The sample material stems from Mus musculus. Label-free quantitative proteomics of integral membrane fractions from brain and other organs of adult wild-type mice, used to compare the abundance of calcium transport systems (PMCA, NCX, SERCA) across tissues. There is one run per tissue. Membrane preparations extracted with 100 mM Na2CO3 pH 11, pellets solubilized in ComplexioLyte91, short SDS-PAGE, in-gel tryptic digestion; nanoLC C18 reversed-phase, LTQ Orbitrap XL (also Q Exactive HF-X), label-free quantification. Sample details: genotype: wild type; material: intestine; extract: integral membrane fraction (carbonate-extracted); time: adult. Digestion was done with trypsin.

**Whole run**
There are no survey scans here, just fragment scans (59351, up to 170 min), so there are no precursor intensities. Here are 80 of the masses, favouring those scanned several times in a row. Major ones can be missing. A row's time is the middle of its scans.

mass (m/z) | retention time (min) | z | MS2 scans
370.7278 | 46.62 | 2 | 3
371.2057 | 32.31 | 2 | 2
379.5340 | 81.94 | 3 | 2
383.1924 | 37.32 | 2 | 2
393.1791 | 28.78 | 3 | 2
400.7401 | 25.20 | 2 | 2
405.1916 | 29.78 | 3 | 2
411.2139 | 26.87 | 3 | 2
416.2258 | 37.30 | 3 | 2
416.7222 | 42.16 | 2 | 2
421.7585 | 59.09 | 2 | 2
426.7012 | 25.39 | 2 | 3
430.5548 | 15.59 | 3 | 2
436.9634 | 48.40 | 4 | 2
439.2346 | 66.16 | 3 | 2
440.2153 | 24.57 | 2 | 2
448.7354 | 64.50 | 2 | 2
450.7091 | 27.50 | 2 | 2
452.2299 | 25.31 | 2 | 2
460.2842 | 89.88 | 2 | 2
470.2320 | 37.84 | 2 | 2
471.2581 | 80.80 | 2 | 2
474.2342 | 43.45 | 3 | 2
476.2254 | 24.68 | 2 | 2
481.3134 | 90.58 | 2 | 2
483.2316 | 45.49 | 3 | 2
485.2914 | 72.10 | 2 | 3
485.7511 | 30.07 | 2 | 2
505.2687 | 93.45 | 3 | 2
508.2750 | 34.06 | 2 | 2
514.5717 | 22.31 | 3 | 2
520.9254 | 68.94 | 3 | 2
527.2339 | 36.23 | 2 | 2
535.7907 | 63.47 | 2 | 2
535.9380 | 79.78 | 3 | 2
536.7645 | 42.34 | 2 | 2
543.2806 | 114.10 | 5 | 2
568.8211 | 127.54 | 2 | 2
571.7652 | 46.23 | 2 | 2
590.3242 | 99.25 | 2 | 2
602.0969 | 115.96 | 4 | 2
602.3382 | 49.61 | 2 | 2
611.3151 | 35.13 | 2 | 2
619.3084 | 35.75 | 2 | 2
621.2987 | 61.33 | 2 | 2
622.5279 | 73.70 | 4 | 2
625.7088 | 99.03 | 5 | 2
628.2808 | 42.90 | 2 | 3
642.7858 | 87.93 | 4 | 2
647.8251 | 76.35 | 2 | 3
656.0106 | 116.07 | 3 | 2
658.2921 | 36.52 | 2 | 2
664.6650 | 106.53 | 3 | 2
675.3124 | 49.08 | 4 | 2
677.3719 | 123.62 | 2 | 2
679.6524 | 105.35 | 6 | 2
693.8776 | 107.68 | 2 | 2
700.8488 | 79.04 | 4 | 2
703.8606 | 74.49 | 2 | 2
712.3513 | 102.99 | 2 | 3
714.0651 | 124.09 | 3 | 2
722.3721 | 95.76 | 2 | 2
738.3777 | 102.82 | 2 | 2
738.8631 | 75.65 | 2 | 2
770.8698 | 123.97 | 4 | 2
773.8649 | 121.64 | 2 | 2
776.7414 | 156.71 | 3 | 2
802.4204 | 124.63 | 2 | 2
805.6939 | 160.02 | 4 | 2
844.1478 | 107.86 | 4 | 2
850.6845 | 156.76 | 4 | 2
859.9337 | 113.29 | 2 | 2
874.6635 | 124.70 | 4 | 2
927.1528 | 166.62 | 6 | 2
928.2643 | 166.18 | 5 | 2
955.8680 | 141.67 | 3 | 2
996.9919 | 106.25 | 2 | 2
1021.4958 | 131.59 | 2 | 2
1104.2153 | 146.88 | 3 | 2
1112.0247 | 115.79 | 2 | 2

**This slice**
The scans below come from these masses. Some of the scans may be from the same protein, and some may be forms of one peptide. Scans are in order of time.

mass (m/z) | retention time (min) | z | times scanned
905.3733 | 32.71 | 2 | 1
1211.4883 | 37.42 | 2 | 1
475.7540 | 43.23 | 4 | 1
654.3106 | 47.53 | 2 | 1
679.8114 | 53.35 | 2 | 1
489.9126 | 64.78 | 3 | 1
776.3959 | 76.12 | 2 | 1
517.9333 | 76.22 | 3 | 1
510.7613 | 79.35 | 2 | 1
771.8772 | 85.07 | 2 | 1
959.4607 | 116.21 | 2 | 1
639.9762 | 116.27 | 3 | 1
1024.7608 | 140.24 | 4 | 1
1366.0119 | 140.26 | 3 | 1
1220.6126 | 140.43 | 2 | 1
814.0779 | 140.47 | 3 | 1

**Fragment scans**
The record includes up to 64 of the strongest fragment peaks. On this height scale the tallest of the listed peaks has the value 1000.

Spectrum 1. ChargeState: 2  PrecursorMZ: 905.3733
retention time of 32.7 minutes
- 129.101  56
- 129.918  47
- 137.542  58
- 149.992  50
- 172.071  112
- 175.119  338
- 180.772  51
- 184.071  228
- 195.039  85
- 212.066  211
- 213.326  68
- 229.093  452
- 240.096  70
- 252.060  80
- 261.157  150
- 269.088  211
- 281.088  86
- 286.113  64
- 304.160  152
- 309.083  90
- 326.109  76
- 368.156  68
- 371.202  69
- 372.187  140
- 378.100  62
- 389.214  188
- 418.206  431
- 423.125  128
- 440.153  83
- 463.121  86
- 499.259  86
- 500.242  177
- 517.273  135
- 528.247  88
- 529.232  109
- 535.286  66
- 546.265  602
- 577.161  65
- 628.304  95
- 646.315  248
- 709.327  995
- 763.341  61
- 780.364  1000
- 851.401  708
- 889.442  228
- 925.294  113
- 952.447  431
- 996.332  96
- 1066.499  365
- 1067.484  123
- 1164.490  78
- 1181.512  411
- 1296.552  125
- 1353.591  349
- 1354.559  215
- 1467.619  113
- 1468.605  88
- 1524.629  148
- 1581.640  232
Fragment assignments: y(1) = 175.119, y(2) = 304.160, y(3) = 418.206, y(4) = 546.265, y(5) = 709.327, y(6) = 780.364, y(7) = 851.401, y(8) = 952.447, y(9) = 1066.499, y(10) = 1181.512, y(11) = 1296.552, y(12) = 1353.591, y(13) = 1467.619, y(14) = 1524.629, y(15) = 1581.640, b(2) = 229.093, b(3) = 286.113, y(4)-H2O = 528.247, y(4)-NH3 = 529.232, y(6)-NH3 = 763.341, y(10)-NH3 = 1164.490, b(2)-NH3 = 212.066, b(3)-NH3 = 269.088, b(4)-NH3 = 326.109, b(5)-NH3 = 440.153, internal NG = 172.071
Top hit: NNGGNGDDNTAAYQNER
Certainty: 99%

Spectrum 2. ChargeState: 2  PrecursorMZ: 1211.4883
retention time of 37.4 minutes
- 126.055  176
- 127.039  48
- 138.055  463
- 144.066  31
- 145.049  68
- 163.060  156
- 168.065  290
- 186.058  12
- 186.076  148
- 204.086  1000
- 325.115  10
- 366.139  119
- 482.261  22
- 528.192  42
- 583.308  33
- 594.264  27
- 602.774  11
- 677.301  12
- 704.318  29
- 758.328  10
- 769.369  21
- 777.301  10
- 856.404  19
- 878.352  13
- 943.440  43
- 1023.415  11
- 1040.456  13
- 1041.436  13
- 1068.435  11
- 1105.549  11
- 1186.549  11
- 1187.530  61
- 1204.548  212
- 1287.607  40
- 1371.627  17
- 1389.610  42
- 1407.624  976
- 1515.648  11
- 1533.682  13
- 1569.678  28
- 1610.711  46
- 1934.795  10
Fragment assignments: y(4) = 482.261, y(5) = 583.308, y(7) = 769.369, y(8) = 856.404, y(9) = 943.440, y(10)-NH3 = 1040.456, b(8)-NH3 = 777.301, b(9)-NH3 = 878.352, ox HexNAc fragment = 138.055, ox HexNAc fragment = 144.066, ox HexNAc-2H2O = 168.065, ox HexNAc-H2O = 186.076, ox HexNAc = 204.086, ox HexHexNAc = 366.139, ox Hex2HexNAc = 528.192, Y0^2 = 602.774, Y1^2 = 704.318, Y0 = 1204.548, Y1 = 1407.624, Y2 = 1610.711, Y4 = 1934.795
Top hit: FN[Glycan:HexNAc2Hex5]SSGETATYK via the M+1 peak
Certainty: 90%

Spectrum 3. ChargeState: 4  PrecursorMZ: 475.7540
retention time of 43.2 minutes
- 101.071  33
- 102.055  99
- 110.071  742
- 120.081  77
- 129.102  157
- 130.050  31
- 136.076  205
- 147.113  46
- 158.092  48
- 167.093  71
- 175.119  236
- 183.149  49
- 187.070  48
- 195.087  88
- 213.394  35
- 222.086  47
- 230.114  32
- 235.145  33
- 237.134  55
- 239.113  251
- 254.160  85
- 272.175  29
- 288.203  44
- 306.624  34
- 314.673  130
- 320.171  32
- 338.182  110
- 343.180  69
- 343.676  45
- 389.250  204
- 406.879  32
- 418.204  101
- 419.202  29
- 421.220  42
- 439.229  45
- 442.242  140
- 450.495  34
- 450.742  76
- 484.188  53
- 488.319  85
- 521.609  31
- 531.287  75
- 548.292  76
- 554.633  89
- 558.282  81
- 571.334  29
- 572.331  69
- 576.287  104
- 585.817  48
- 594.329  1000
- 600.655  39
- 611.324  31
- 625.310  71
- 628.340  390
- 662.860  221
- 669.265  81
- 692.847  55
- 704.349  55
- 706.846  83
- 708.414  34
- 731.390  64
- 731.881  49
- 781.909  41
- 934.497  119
Fragment assignments: y(1) = 175.119, y(2) = 288.203, y(3) = 389.250, y(4) = 488.319, y(8) = 934.497, y(10)^2 = 594.329, y(11)^2 = 662.860, y(11)^3 = 442.242, y(12)^2 = 731.390, y(13)^2 = 781.909, y(13)^3 = 521.609, y(14)^3 = 554.633, y(15)^4 = 450.495, b(2) = 239.113, b(3) = 338.182, b(4) = 439.229, b(5) = 576.287, b(11)^2 = 625.310, b(12)^2 = 706.846, y(1)-NH3 = 158.092, y(10)-NH3^2 = 585.817, b(3)-H2O = 320.171, b(4)-H2O = 421.220, b(5)-H2O = 558.282, a(5) = 548.292, internal EG = 187.070, internal HV = 237.134, internal PR = 254.160, Imm-E = 102.055, Imm-H = 110.071, Imm-Y = 136.076
Top hit: THVTHHPRPEGYVTLR
Certainty: 99%
Probably co-isolated: C[Carbamidomethyl]PPEQGEPLNER [z=3] - y(3) = 418.204, b(4) = 484.188, y(4) = 531.287, y(5) = 628.340, b(6) = 669.265

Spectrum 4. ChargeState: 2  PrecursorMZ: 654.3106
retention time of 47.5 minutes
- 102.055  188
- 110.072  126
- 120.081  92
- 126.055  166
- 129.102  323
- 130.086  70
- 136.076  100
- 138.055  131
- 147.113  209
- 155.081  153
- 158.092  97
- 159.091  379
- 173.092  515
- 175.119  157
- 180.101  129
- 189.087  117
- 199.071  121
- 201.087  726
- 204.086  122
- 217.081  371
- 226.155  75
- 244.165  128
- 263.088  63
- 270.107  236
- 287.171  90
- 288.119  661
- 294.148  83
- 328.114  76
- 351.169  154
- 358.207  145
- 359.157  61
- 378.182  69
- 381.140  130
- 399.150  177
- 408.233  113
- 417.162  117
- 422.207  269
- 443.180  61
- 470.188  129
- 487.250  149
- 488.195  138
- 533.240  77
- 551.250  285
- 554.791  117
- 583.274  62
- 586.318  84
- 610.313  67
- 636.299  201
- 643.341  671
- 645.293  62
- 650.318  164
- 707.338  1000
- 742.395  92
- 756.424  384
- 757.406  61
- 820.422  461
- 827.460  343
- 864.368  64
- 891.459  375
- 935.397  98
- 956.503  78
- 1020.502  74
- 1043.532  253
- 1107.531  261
Fragment assignments: y(1) = 147.113, y(2) = 294.148, y(3) = 351.169, y(4) = 422.207, y(5) = 551.250, y(6) = 650.318, y(7) = 707.338, y(8) = 820.422, y(9) = 891.459, y(10) = 1020.502, y(11) = 1107.531, b(2) = 201.087, b(3) = 288.119, b(4) = 417.162, b(5) = 488.195, y(1)-H2O = 129.102, y(1)-NH3 = 130.086, y(3)-CH4SO = 287.171, y(4)-CH4SO = 358.207, y(5)-CH4SO = 487.250, y(5)-H2O = 533.240, y(6)-CH4SO = 586.318, y(7)-CH4SO = 643.341, y(8)-CH4SO = 756.424, y(9)-CH4SO = 827.460, y(10)-CH4SO = 956.503, y(11)-CH4SO = 1043.532, b(3)-H2O = 270.107, b(4)-H2O = 399.150, b(5)-H2O = 470.188, b(6)-H2O = 583.274, a(2) = 173.092, internal ES-CO = 189.087, internal ES-H2O = 199.071, internal ES = 217.081, Imm-E = 102.055
Top hit: AESEALGVEAGM[Oxidation]K
Certainty: 99%

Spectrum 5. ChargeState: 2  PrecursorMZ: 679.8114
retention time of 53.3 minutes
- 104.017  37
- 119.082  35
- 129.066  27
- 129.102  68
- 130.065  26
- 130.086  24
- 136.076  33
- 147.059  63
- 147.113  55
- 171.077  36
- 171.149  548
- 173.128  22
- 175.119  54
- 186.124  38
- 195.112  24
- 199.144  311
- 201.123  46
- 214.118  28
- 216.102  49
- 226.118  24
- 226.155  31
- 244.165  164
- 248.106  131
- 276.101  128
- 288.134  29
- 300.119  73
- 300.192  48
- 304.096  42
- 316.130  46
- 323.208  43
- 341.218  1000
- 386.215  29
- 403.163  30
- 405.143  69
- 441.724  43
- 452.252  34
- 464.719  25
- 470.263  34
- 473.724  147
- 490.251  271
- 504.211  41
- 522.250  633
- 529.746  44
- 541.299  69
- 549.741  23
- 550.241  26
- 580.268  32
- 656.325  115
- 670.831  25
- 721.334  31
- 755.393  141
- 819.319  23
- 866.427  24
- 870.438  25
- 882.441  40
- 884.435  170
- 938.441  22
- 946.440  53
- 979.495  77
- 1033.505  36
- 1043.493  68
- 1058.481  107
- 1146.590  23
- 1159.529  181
Fragment assignments: y(1) = 175.119, y(3) = 386.215, y(6) = 721.334, y(8) = 946.440, y(8)^2 = 473.724, y(9) = 1043.493, y(9)^2 = 522.250, b(2) = 316.130, y(8)-CH4SO = 882.441, y(8)-CH4SO^2 = 441.724, y(8)-H2O^2 = 464.719, y(9)-CH4SO = 979.495, y(9)-CH4SO^2 = 490.251, a(2) = 288.134
Top hit: WEPPQTSM[Oxidation]PNR
Certainty: 99%

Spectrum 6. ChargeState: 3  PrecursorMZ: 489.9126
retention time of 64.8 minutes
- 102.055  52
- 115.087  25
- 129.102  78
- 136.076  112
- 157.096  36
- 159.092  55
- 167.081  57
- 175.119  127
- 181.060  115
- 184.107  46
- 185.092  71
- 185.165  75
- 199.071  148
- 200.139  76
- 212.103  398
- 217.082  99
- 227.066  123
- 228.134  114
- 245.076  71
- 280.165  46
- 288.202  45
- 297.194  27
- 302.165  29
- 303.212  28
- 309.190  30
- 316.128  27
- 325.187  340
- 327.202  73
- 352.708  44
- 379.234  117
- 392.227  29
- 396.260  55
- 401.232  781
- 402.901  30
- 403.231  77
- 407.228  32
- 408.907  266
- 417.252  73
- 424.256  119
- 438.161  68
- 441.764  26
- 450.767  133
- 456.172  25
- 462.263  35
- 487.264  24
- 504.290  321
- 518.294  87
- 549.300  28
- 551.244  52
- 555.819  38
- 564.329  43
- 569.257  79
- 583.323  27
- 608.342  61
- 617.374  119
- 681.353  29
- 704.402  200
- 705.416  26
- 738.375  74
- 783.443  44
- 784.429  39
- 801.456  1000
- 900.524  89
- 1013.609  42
Fragment assignments: y(1) = 175.119, y(2) = 288.202, y(3) = 417.252, y(4) = 518.294, y(5) = 681.353, y(6) = 738.375, Imm-E = 102.055, Imm-Y = 136.076, Imm-W = 159.092
Top hit: SKWEQAGYTELR
Certainty: 90%
Probably co-isolated: EDPNLVPSISNKR [z=3] - b(2) = 245.076, y(2) = 303.212, b(4) = 456.172, y(4) = 504.290, b(5) = 569.257, y(5) = 617.374, y(6) = 704.402, y(7) = 801.456, y(8) = 900.524, y(9) = 1013.609

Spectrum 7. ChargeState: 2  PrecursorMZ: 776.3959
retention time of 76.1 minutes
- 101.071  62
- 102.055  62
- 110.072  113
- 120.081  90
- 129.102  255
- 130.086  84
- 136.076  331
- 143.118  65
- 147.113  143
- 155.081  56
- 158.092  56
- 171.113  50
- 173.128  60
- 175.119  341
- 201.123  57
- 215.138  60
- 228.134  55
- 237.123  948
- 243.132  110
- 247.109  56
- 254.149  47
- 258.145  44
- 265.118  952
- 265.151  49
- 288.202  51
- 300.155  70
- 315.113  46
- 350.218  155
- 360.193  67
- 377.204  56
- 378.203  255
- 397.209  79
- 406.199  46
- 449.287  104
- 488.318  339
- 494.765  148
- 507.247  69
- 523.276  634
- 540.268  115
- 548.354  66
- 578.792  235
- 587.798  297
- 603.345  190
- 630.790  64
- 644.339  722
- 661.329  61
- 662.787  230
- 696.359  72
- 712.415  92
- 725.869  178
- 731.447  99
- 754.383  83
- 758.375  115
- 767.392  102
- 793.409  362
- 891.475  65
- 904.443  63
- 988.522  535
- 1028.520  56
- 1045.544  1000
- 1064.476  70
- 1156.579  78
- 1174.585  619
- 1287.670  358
Fragment assignments: y(1) = 175.119, y(2) = 288.202, y(4) = 488.318, y(5) = 603.345, y(6) = 731.447, y(7) = 891.475, y(8) = 988.522, y(8)^2 = 494.765, y(9) = 1045.544, y(9)^2 = 523.276, y(10) = 1174.585, y(10)^2 = 587.798, y(11) = 1287.670, y(11)^2 = 644.339, y(12)^2 = 725.869, b(2) = 265.118, b(3) = 378.203, b(4) = 507.247, b(9) = 1064.476, y(1)-NH3 = 158.092, y(9)-NH3 = 1028.520, y(10)-H2O = 1156.579, y(10)-H2O^2 = 578.792, b(2)-H2O = 247.109, b(3)-H2O = 360.193, a(2) = 237.123, precursor-H2O^2 = 767.392, internal GP = 155.081, internal SL-CO = 173.128, internal SL = 201.123, internal LE-CO = 215.138, internal LE = 243.132, internal LEG = 300.155, internal GPC[Carbamidomethyl] = 315.113, internal LEGP = 397.209, internal YLE = 406.199, Imm-E = 102.055, Imm-Y = 136.076
Top hit: TYLEGPC[Carbamidomethyl]KDSLLR
Certainty: 99%
Probably co-isolated: VIHVVTSEM[Oxidation]DNYEPGVYTEK [z=3] - y(1) = 147.113, b(3) = 350.218, y(3) = 377.204, b(4) = 449.287, y(4) = 540.268, b(5) = 548.354, y(6) = 696.359, y(7) = 793.409

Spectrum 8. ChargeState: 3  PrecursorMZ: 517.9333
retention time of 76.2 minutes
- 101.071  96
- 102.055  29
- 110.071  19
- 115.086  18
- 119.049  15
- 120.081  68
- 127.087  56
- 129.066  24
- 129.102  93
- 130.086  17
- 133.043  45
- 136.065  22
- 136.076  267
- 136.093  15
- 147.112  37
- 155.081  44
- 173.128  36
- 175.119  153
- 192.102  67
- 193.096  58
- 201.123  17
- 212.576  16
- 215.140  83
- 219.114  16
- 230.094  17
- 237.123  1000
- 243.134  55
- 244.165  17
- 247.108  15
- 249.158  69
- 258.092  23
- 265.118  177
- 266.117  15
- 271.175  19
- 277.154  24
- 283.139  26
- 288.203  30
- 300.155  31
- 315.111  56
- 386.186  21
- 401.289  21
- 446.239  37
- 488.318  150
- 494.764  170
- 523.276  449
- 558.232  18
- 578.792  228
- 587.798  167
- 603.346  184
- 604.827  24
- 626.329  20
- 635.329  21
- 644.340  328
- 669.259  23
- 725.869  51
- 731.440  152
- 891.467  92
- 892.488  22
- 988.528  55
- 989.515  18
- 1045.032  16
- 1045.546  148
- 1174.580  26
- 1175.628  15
Same neutral mass as scan 7, at another charge and at about the same time. Shared peaks include that scan's y(8), y(8)^2, y(9), y(9)^2, y(10), y(10)^2, y(11)^2 and y(12)^2.
Fragment assignments: y(1) = 175.119, y(2) = 288.203, y(3) = 401.289, y(4) = 488.318, y(5) = 603.346, y(6) = 731.440, y(7) = 891.467, y(7)^2 = 446.239, y(8) = 988.528, y(8)^2 = 494.764, y(9) = 1045.546, y(9)^2 = 523.276, y(10) = 1174.580, y(10)^2 = 587.798, y(11)^2 = 644.340, y(12)^2 = 725.869, b(2) = 265.118, y(2)-NH3 = 271.175, y(2)-NH3^2 = 136.093, y(10)-H2O^2 = 578.792, y(11)-H2O^2 = 635.329, b(2)-H2O = 247.108, a(2) = 237.123, internal GP-CO = 127.087, internal GP = 155.081, internal SL-CO = 173.128, internal SL = 201.123, internal LE-CO = 215.140, internal PC[Carbamidomethyl]-CO = 230.094, internal LE = 243.134, internal YL-CO = 249.158, internal PC[Carbamidomethyl] = 258.092, internal YL = 277.154, internal LEG = 300.155, internal GPC[Carbamidomethyl] = 315.111, internal PC[Carbamidomethyl]K = 386.186, Imm-E = 102.055, Imm-C(cam) = 133.043, Imm-Y = 136.076
Top hit: TYLEGPC[Carbamidomethyl]KDSLLR
Certainty: 99%

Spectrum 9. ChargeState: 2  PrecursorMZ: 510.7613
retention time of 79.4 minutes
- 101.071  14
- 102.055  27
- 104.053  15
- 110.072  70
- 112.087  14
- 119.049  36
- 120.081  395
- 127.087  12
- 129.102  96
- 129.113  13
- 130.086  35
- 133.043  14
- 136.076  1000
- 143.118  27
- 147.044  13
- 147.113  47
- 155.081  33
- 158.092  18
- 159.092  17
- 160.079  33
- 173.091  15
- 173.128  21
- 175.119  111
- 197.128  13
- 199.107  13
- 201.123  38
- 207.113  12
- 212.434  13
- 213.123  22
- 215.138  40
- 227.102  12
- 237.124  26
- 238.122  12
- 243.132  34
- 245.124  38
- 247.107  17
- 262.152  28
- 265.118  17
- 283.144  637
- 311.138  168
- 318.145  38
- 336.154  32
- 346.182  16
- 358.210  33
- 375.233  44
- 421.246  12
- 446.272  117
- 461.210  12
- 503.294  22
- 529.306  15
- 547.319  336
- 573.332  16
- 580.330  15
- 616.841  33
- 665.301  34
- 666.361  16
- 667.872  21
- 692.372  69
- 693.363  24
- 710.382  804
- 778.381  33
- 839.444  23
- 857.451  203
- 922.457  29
Fragment assignments: y(1) = 175.119, y(2) = 262.152, y(3) = 375.233, y(4) = 446.272, y(5) = 547.319, y(6) = 710.382, y(7) = 857.451, b(2) = 311.138, y(1)-NH3 = 158.092, y(2)-NH3 = 245.124, y(3)-NH3 = 358.210, y(5)-H2O = 529.306, y(6)-H2O = 692.372, y(7)-H2O = 839.444, a(2) = 283.144, internal TA-H2O = 155.081, internal TA = 173.091, internal LS-CO = 173.128, internal LS = 201.123, internal YT-CO = 237.124, internal YT-H2O = 247.107, internal YT = 265.118, internal YTA-H2O = 318.145, internal YTA = 336.154, Imm-R-NH3 = 112.087, Imm-F = 120.081, Imm-R = 129.113, Imm-Y = 136.076
Top hit: YFYTALSR
Certainty: 99%

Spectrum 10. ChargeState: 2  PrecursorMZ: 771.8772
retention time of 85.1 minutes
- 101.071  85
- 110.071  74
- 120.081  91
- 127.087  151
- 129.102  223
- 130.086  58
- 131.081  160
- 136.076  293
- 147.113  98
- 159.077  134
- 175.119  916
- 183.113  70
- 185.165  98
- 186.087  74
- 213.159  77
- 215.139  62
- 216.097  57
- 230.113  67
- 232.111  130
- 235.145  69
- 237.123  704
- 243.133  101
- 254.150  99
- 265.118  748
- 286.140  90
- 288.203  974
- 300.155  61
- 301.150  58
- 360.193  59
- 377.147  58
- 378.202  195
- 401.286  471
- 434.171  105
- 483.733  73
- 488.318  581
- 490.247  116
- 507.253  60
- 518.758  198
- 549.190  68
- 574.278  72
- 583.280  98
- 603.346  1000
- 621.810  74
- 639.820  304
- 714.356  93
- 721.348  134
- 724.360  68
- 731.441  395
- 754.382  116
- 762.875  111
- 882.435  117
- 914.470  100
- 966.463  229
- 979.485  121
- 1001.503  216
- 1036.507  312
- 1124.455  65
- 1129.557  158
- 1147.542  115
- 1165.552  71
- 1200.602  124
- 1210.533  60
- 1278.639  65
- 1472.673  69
Against scan 7, the neutral mass is about 9.04 Da lighter. Shared peaks include that scan's b(2), b(3), y(1), y(2), y(4), y(5) and y(6). Moved by the same mass, divided by the ion's charge: scan 7's y(7) to 882.435, y(8) to 979.485, y(8)^2 to 490.247, y(9) to 1036.507, y(9)^2 to 518.758.
Fragment assignments: y(1) = 175.119, y(2) = 288.203, y(3) = 401.286, y(4) = 488.318, y(5) = 603.346, y(6) = 731.441, y(7) = 882.435, y(8) = 979.485, y(8)^2 = 490.247, y(9) = 1036.507, y(9)^2 = 518.758, y(10) = 1165.552, y(10)^2 = 583.280, y(11) = 1278.639, y(11)^2 = 639.820, y(12)^2 = 721.348, b(2) = 265.118, b(3) = 378.202, y(10)-H2O = 1147.542, y(10)-H2O^2 = 574.278, b(3)-H2O = 360.193, b(10)-H2O = 1124.455, a(2) = 237.123, precursor-H2O^2 = 762.875, internal LE-CO = 215.139, internal LE = 243.133, internal LEG = 300.155, internal PC[Trioxidation]K = 377.147, internal GPC[Trioxidation]K = 434.171, Imm-Y = 136.076
Top hit: TYLEGPC[Trioxidation]KDSLLR
Certainty: 90%

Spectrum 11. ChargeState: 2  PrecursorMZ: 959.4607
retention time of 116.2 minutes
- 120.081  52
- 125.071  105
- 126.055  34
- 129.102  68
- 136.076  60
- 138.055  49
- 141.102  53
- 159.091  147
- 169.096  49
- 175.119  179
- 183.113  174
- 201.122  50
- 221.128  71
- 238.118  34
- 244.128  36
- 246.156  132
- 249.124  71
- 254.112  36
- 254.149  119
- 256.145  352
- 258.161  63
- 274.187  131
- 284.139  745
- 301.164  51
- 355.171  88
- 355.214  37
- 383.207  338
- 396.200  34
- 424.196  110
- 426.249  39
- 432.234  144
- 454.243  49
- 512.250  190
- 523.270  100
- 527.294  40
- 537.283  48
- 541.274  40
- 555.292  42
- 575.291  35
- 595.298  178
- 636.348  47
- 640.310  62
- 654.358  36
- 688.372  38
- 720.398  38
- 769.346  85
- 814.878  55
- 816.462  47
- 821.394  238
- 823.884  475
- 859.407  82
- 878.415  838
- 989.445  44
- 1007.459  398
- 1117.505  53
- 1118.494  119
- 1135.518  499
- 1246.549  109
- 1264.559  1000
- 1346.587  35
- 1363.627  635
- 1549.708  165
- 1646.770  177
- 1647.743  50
Fragment assignments: y(1) = 175.119, y(2) = 246.156, y(3) = 432.234, y(4) = 595.298, y(6) = 821.394, y(7) = 878.415, y(8) = 1007.459, y(9) = 1135.518, y(10) = 1264.559, y(11) = 1363.627, y(12) = 1549.708, y(13) = 1646.770, y(13)^2 = 823.884, y(14)^2 = 859.407, b(2) = 201.122, b(5) = 555.292, b(6) = 654.358, y(8)-H2O = 989.445, y(9)-H2O = 1117.505, y(9)-NH3 = 1118.494, y(10)-H2O = 1246.549, y(13)-H2O^2 = 814.878, b(2)-H2O = 183.113, b(3)-H2O = 254.149, b(5)-H2O = 537.283, b(6)-H2O = 636.348, a(5) = 527.294, internal AP-CO = 141.102, internal AP = 169.096, internal PW-CO = 256.145, internal PW = 284.139, internal PWV = 383.207, internal APWV = 454.243, internal PWVE = 512.250, internal PWVEQ = 640.310, internal PWVEQE = 769.346, Imm-Y = 136.076, Imm-W = 159.091
Top hit: LSAPWVEQEGPEYWAR
Certainty: 99%

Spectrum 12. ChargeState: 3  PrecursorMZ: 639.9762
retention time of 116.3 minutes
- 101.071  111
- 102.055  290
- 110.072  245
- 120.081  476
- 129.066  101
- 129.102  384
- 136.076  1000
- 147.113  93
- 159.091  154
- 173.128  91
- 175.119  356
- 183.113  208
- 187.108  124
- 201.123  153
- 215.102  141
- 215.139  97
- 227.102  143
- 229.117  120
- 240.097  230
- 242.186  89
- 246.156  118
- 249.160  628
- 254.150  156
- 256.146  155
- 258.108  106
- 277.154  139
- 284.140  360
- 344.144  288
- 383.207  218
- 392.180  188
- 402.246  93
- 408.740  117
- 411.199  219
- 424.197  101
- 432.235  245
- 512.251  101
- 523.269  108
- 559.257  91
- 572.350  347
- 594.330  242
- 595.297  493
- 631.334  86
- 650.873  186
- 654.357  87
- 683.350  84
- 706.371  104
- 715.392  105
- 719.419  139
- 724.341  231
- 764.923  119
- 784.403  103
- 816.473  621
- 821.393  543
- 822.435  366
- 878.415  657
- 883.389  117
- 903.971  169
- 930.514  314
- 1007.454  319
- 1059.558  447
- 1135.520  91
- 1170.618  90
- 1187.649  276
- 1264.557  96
Same neutral mass as scan 11, in a different charge state and at about the same time. Recurring here: that scan's y(2), y(3), y(4), y(6), y(7), y(8), y(9) and y(10).
Fragment assignments: y(1) = 175.119, y(2) = 246.156, y(3) = 432.235, y(4) = 595.297, y(5) = 724.341, y(6) = 821.393, y(6)^2 = 411.199, y(7) = 878.415, y(8) = 1007.454, y(9) = 1135.520, y(10) = 1264.557, b(2) = 201.123, b(6) = 654.357, y(9)-H2O^2 = 559.257, b(2)-H2O = 183.113, b(3)-H2O = 254.150, a(2) = 173.128, internal PWV = 383.207, internal PWVE = 512.251, Imm-Q = 101.071, Imm-E = 102.055, Imm-Y = 136.076, Imm-W = 159.091
Top hit: LSAPWVEQEGPEYWAR
Certainty: 99%
Probably co-isolated: LYDVEIKENPFGIQVR [z=3] - b(2) = 277.154, b(3) = 392.180, y(3) = 402.246, y(5) = 572.350, y(6) = 719.419, y(7) = 816.473, y(8) = 930.514, y(9) = 1059.558, y(10) = 1187.649

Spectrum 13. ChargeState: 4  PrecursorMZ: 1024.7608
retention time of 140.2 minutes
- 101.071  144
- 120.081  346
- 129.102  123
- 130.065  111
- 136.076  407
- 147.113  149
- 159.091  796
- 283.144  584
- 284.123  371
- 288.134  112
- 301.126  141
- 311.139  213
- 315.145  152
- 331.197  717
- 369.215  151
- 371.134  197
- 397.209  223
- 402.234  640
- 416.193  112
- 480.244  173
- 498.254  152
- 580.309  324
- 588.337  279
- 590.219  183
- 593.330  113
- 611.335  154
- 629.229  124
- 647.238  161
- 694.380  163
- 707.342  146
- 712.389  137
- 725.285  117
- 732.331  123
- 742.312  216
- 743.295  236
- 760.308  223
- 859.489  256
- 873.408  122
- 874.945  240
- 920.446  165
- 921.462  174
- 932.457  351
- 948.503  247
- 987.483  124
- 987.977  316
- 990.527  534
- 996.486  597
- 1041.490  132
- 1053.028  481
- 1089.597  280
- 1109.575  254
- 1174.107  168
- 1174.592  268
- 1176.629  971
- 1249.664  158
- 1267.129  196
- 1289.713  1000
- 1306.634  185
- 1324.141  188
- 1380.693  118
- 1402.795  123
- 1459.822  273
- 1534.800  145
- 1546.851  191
Fragment assignments: y(1) = 147.113, y(5) = 580.309, y(9) = 920.446, y(12) = 1306.634, y(16)^2 = 874.945, y(17)^2 = 932.457, y(18)^2 = 996.486, y(19)^2 = 1053.028, y(20)^2 = 1109.575, y(21)^2 = 1174.107, y(23)^2 = 1267.129, y(24)^2 = 1324.141, y(25)^2 = 1380.693, b(2) = 311.139, b(6) = 707.342, b(8) = 921.462, y(1)-H2O = 129.102, y(18)-H2O^2 = 987.483, y(18)-NH3^2 = 987.977, a(2) = 283.144, internal PAD = 284.123, internal PADI = 397.209, internal TWQ = 416.193, internal PADIT = 498.254, Imm-Q = 101.071, Imm-F = 120.081, Imm-Y = 136.076, Imm-W = 159.091
Top hit: FYPADITLTWQLNGEELIQDTELVETRPAGDGTFQK
Certainty: 90%

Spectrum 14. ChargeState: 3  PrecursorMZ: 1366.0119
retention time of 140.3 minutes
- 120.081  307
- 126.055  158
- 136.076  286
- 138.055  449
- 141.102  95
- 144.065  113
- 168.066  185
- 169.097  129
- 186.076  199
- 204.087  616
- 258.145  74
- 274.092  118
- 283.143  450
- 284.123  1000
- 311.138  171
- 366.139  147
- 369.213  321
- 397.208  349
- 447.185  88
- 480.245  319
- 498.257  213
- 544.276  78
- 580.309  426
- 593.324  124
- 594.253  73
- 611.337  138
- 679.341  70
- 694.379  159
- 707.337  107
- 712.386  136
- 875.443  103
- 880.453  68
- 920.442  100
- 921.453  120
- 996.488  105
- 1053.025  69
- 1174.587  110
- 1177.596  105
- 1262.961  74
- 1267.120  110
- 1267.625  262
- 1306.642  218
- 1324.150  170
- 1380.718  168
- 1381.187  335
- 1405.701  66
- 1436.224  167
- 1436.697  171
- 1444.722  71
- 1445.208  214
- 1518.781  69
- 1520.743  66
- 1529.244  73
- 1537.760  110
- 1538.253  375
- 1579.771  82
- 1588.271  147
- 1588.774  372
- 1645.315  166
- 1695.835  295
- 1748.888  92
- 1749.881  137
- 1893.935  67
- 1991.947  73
The same neutral mass as scan 13, at another charge and at about the same time. The peaks in common include scan 13's b(6), y(5), y(9), y(12), y(18)^2, y(19)^2, y(23)^2 and y(24)^2.
Fragment assignments: y(5) = 580.309, y(9) = 920.442, y(11) = 1177.596, y(12) = 1306.642, y(13) = 1405.701, y(14) = 1518.781, y(16) = 1748.888, y(18)^2 = 996.488, y(19)^2 = 1053.025, y(23)^2 = 1267.120, y(24)^2 = 1324.150, y(26)^2 = 1444.722, y(27)^2 = 1537.760, y(28)^2 = 1588.271, b(2) = 311.138, b(5) = 594.253, b(6) = 707.337, b(17) = 1991.947, b(27)^2 = 1588.774, y(2)-NH3 = 258.145, y(26)-NH3^2 = 1436.224, y(27)-NH3^2 = 1529.244, b(27)-H2O^2 = 1579.771, a(2) = 283.143, a(6) = 679.341, internal PAD = 284.123, internal PADI = 397.208, internal YPAD = 447.185, internal PADIT = 498.257, internal PADITL = 611.337, Imm-F = 120.081, Imm-Y = 136.076, y(23)^2 isotope = 1267.625, y(27)^2 isotope = 1538.253, y(16) isotope = 1749.881
Top hit: FYPADITLTWQLNGEELIQDTELVETRPAGDGTFQK
Certainty: 99%

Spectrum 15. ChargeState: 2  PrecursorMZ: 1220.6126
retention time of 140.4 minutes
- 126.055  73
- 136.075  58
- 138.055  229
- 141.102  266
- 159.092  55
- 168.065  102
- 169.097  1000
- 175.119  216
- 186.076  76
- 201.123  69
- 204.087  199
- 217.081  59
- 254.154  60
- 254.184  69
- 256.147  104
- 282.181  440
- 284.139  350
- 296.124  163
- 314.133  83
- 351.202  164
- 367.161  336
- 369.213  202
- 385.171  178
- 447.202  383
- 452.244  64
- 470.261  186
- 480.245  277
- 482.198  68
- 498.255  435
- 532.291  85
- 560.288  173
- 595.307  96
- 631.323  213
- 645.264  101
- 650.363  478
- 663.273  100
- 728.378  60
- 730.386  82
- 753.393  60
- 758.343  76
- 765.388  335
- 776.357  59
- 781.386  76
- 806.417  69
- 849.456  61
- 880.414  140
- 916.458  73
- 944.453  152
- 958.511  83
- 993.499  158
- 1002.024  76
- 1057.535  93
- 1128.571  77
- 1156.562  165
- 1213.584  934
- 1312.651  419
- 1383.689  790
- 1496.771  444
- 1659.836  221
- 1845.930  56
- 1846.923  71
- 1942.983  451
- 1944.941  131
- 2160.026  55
Fragment assignments: y(1) = 175.119, y(5) = 650.363, y(6) = 765.388, y(7) = 880.414, y(8) = 993.499, y(9) = 1156.562, y(10) = 1213.584, y(11) = 1312.651, y(12) = 1383.689, y(13) = 1496.771, y(14) = 1659.836, y(15) = 1845.930, y(16) = 1942.983, b(2) = 169.097, b(3) = 282.181, b(4) = 369.213, b(5) = 498.255, b(6) = 595.307, b(7) = 781.386, b(8) = 944.453, b(9) = 1057.535, b(10) = 1128.571, y(4)-NH3 = 532.291, b(4)-H2O = 351.202, b(5)-H2O = 480.245, a(2) = 141.102, a(3) = 254.184, a(5) = 470.261, a(7) = 753.393, a(8) = 916.458, internal IS = 201.123, internal SE = 217.081, internal PW = 284.139, internal SEP-H2O = 296.124, internal SEP = 314.133, internal PWY = 447.202, internal PWYI = 560.288, internal PWYIA = 631.323, Imm-Y = 136.075, Imm-W = 159.092, y(15) isotope = 1846.923
Top hit: PAISEPWYIAVGYLDDTQFVR
Certainty: 99%

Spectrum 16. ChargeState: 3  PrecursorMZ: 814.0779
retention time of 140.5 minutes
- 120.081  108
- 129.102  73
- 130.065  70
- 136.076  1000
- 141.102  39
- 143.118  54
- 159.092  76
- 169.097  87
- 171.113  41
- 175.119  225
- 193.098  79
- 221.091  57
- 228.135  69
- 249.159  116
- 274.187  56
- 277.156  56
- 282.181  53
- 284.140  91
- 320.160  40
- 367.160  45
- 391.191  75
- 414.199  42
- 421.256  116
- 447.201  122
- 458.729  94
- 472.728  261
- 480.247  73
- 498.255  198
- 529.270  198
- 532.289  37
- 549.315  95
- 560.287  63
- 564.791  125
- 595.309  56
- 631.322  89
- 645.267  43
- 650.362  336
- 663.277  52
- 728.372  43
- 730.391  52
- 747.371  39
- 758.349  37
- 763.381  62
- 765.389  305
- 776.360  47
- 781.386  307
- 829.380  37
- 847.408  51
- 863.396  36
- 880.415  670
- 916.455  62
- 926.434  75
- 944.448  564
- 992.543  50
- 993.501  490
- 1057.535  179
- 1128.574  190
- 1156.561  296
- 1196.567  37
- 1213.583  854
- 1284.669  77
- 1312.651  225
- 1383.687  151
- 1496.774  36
The same neutral mass as scan 15, in a different charge state and at about the same time. Shared peaks include that scan's y(6), y(7), y(8), y(9), y(10), y(11), y(12) and y(13).
Fragment assignments: y(1) = 175.119, y(2) = 274.187, y(3) = 421.256, y(4) = 549.315, y(5) = 650.362, y(6) = 765.389, y(7) = 880.415, y(8) = 993.501, y(9) = 1156.561, y(10) = 1213.583, y(11) = 1312.651, y(12) = 1383.687, y(13) = 1496.774, b(2) = 169.097, b(3) = 282.181, b(5) = 498.255, b(6) = 595.309, b(7) = 781.386, b(8) = 944.448, b(9) = 1057.535, b(10) = 1128.574, b(12) = 1284.669, y(4)-NH3 = 532.289, y(6)-H2O = 747.371, y(7)-NH3 = 863.396, y(10)-NH3 = 1196.567, b(5)-H2O = 480.247, b(7)-H2O = 763.381, b(8)-H2O = 926.434, a(2) = 141.102, a(8) = 916.455, internal AV-CO = 143.118, internal AV = 171.113, internal GY-CO = 193.098, internal GY = 221.091, internal AVG = 228.135, internal YI-CO = 249.159, internal YI = 277.156, internal PW = 284.140, internal VGY = 320.160, internal PWY = 447.201, internal PWYI = 560.287, internal PWYIA = 631.322, internal PWYIAV = 730.391, Imm-F = 120.081, Imm-Y = 136.076, Imm-W = 159.092
Top hit: PAISEPWYIAVGYLDDTQFVR
Certainty: 99%

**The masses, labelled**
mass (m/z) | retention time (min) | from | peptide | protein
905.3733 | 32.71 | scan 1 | NNGGNGDDNTAAYQNER | H2-T3
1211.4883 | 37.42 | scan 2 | FN[Glycan:HexNAc2Hex5]SSGETATYK via the M+1 peak | H2-T3
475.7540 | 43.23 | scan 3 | THVTHHPRPEGYVTLR | H2-T3
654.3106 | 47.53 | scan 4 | AESEALGVEAGM[Oxidation]K | H2-T3
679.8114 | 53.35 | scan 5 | WEPPQTSM[Oxidation]PNR | H2-T3
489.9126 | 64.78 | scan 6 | SKWEQAGYTELR | H2-T3
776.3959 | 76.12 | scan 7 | TYLEGPC[Carbamidomethyl]KDSLLR | H2-T3
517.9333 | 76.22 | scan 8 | TYLEGPC[Carbamidomethyl]KDSLLR | H2-T3
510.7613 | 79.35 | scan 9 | YFYTALSR | H2-T3
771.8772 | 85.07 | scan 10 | TYLEGPC[Trioxidation]KDSLLR | H2-T3
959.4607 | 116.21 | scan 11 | LSAPWVEQEGPEYWAR | H2-T3
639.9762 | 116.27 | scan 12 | LSAPWVEQEGPEYWAR | H2-T3
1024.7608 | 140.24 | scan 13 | FYPADITLTWQLNGEELIQDTELVETRPAGDGTFQK | H2-T3
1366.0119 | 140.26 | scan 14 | FYPADITLTWQLNGEELIQDTELVETRPAGDGTFQK | H2-T3
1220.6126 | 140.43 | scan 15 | PAISEPWYIAVGYLDDTQFVR | H2-T3
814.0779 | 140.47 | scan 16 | PAISEPWYIAVGYLDDTQFVR | H2-T3

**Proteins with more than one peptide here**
- Scans 1, 2, 3, 4, 5, 6, 7, 8, 9, 10, 11, 12, 13, 14, 15 and 16: 11 peptides of H-2 class I histocompatibility antigen, TLA(B) alpha chain (H2-T3, P14432). These scans cover residues 33-88, 171-182, 184-196, 213-228, 234-269, 300-310, 337-353 and 362-374 of its 384 residues.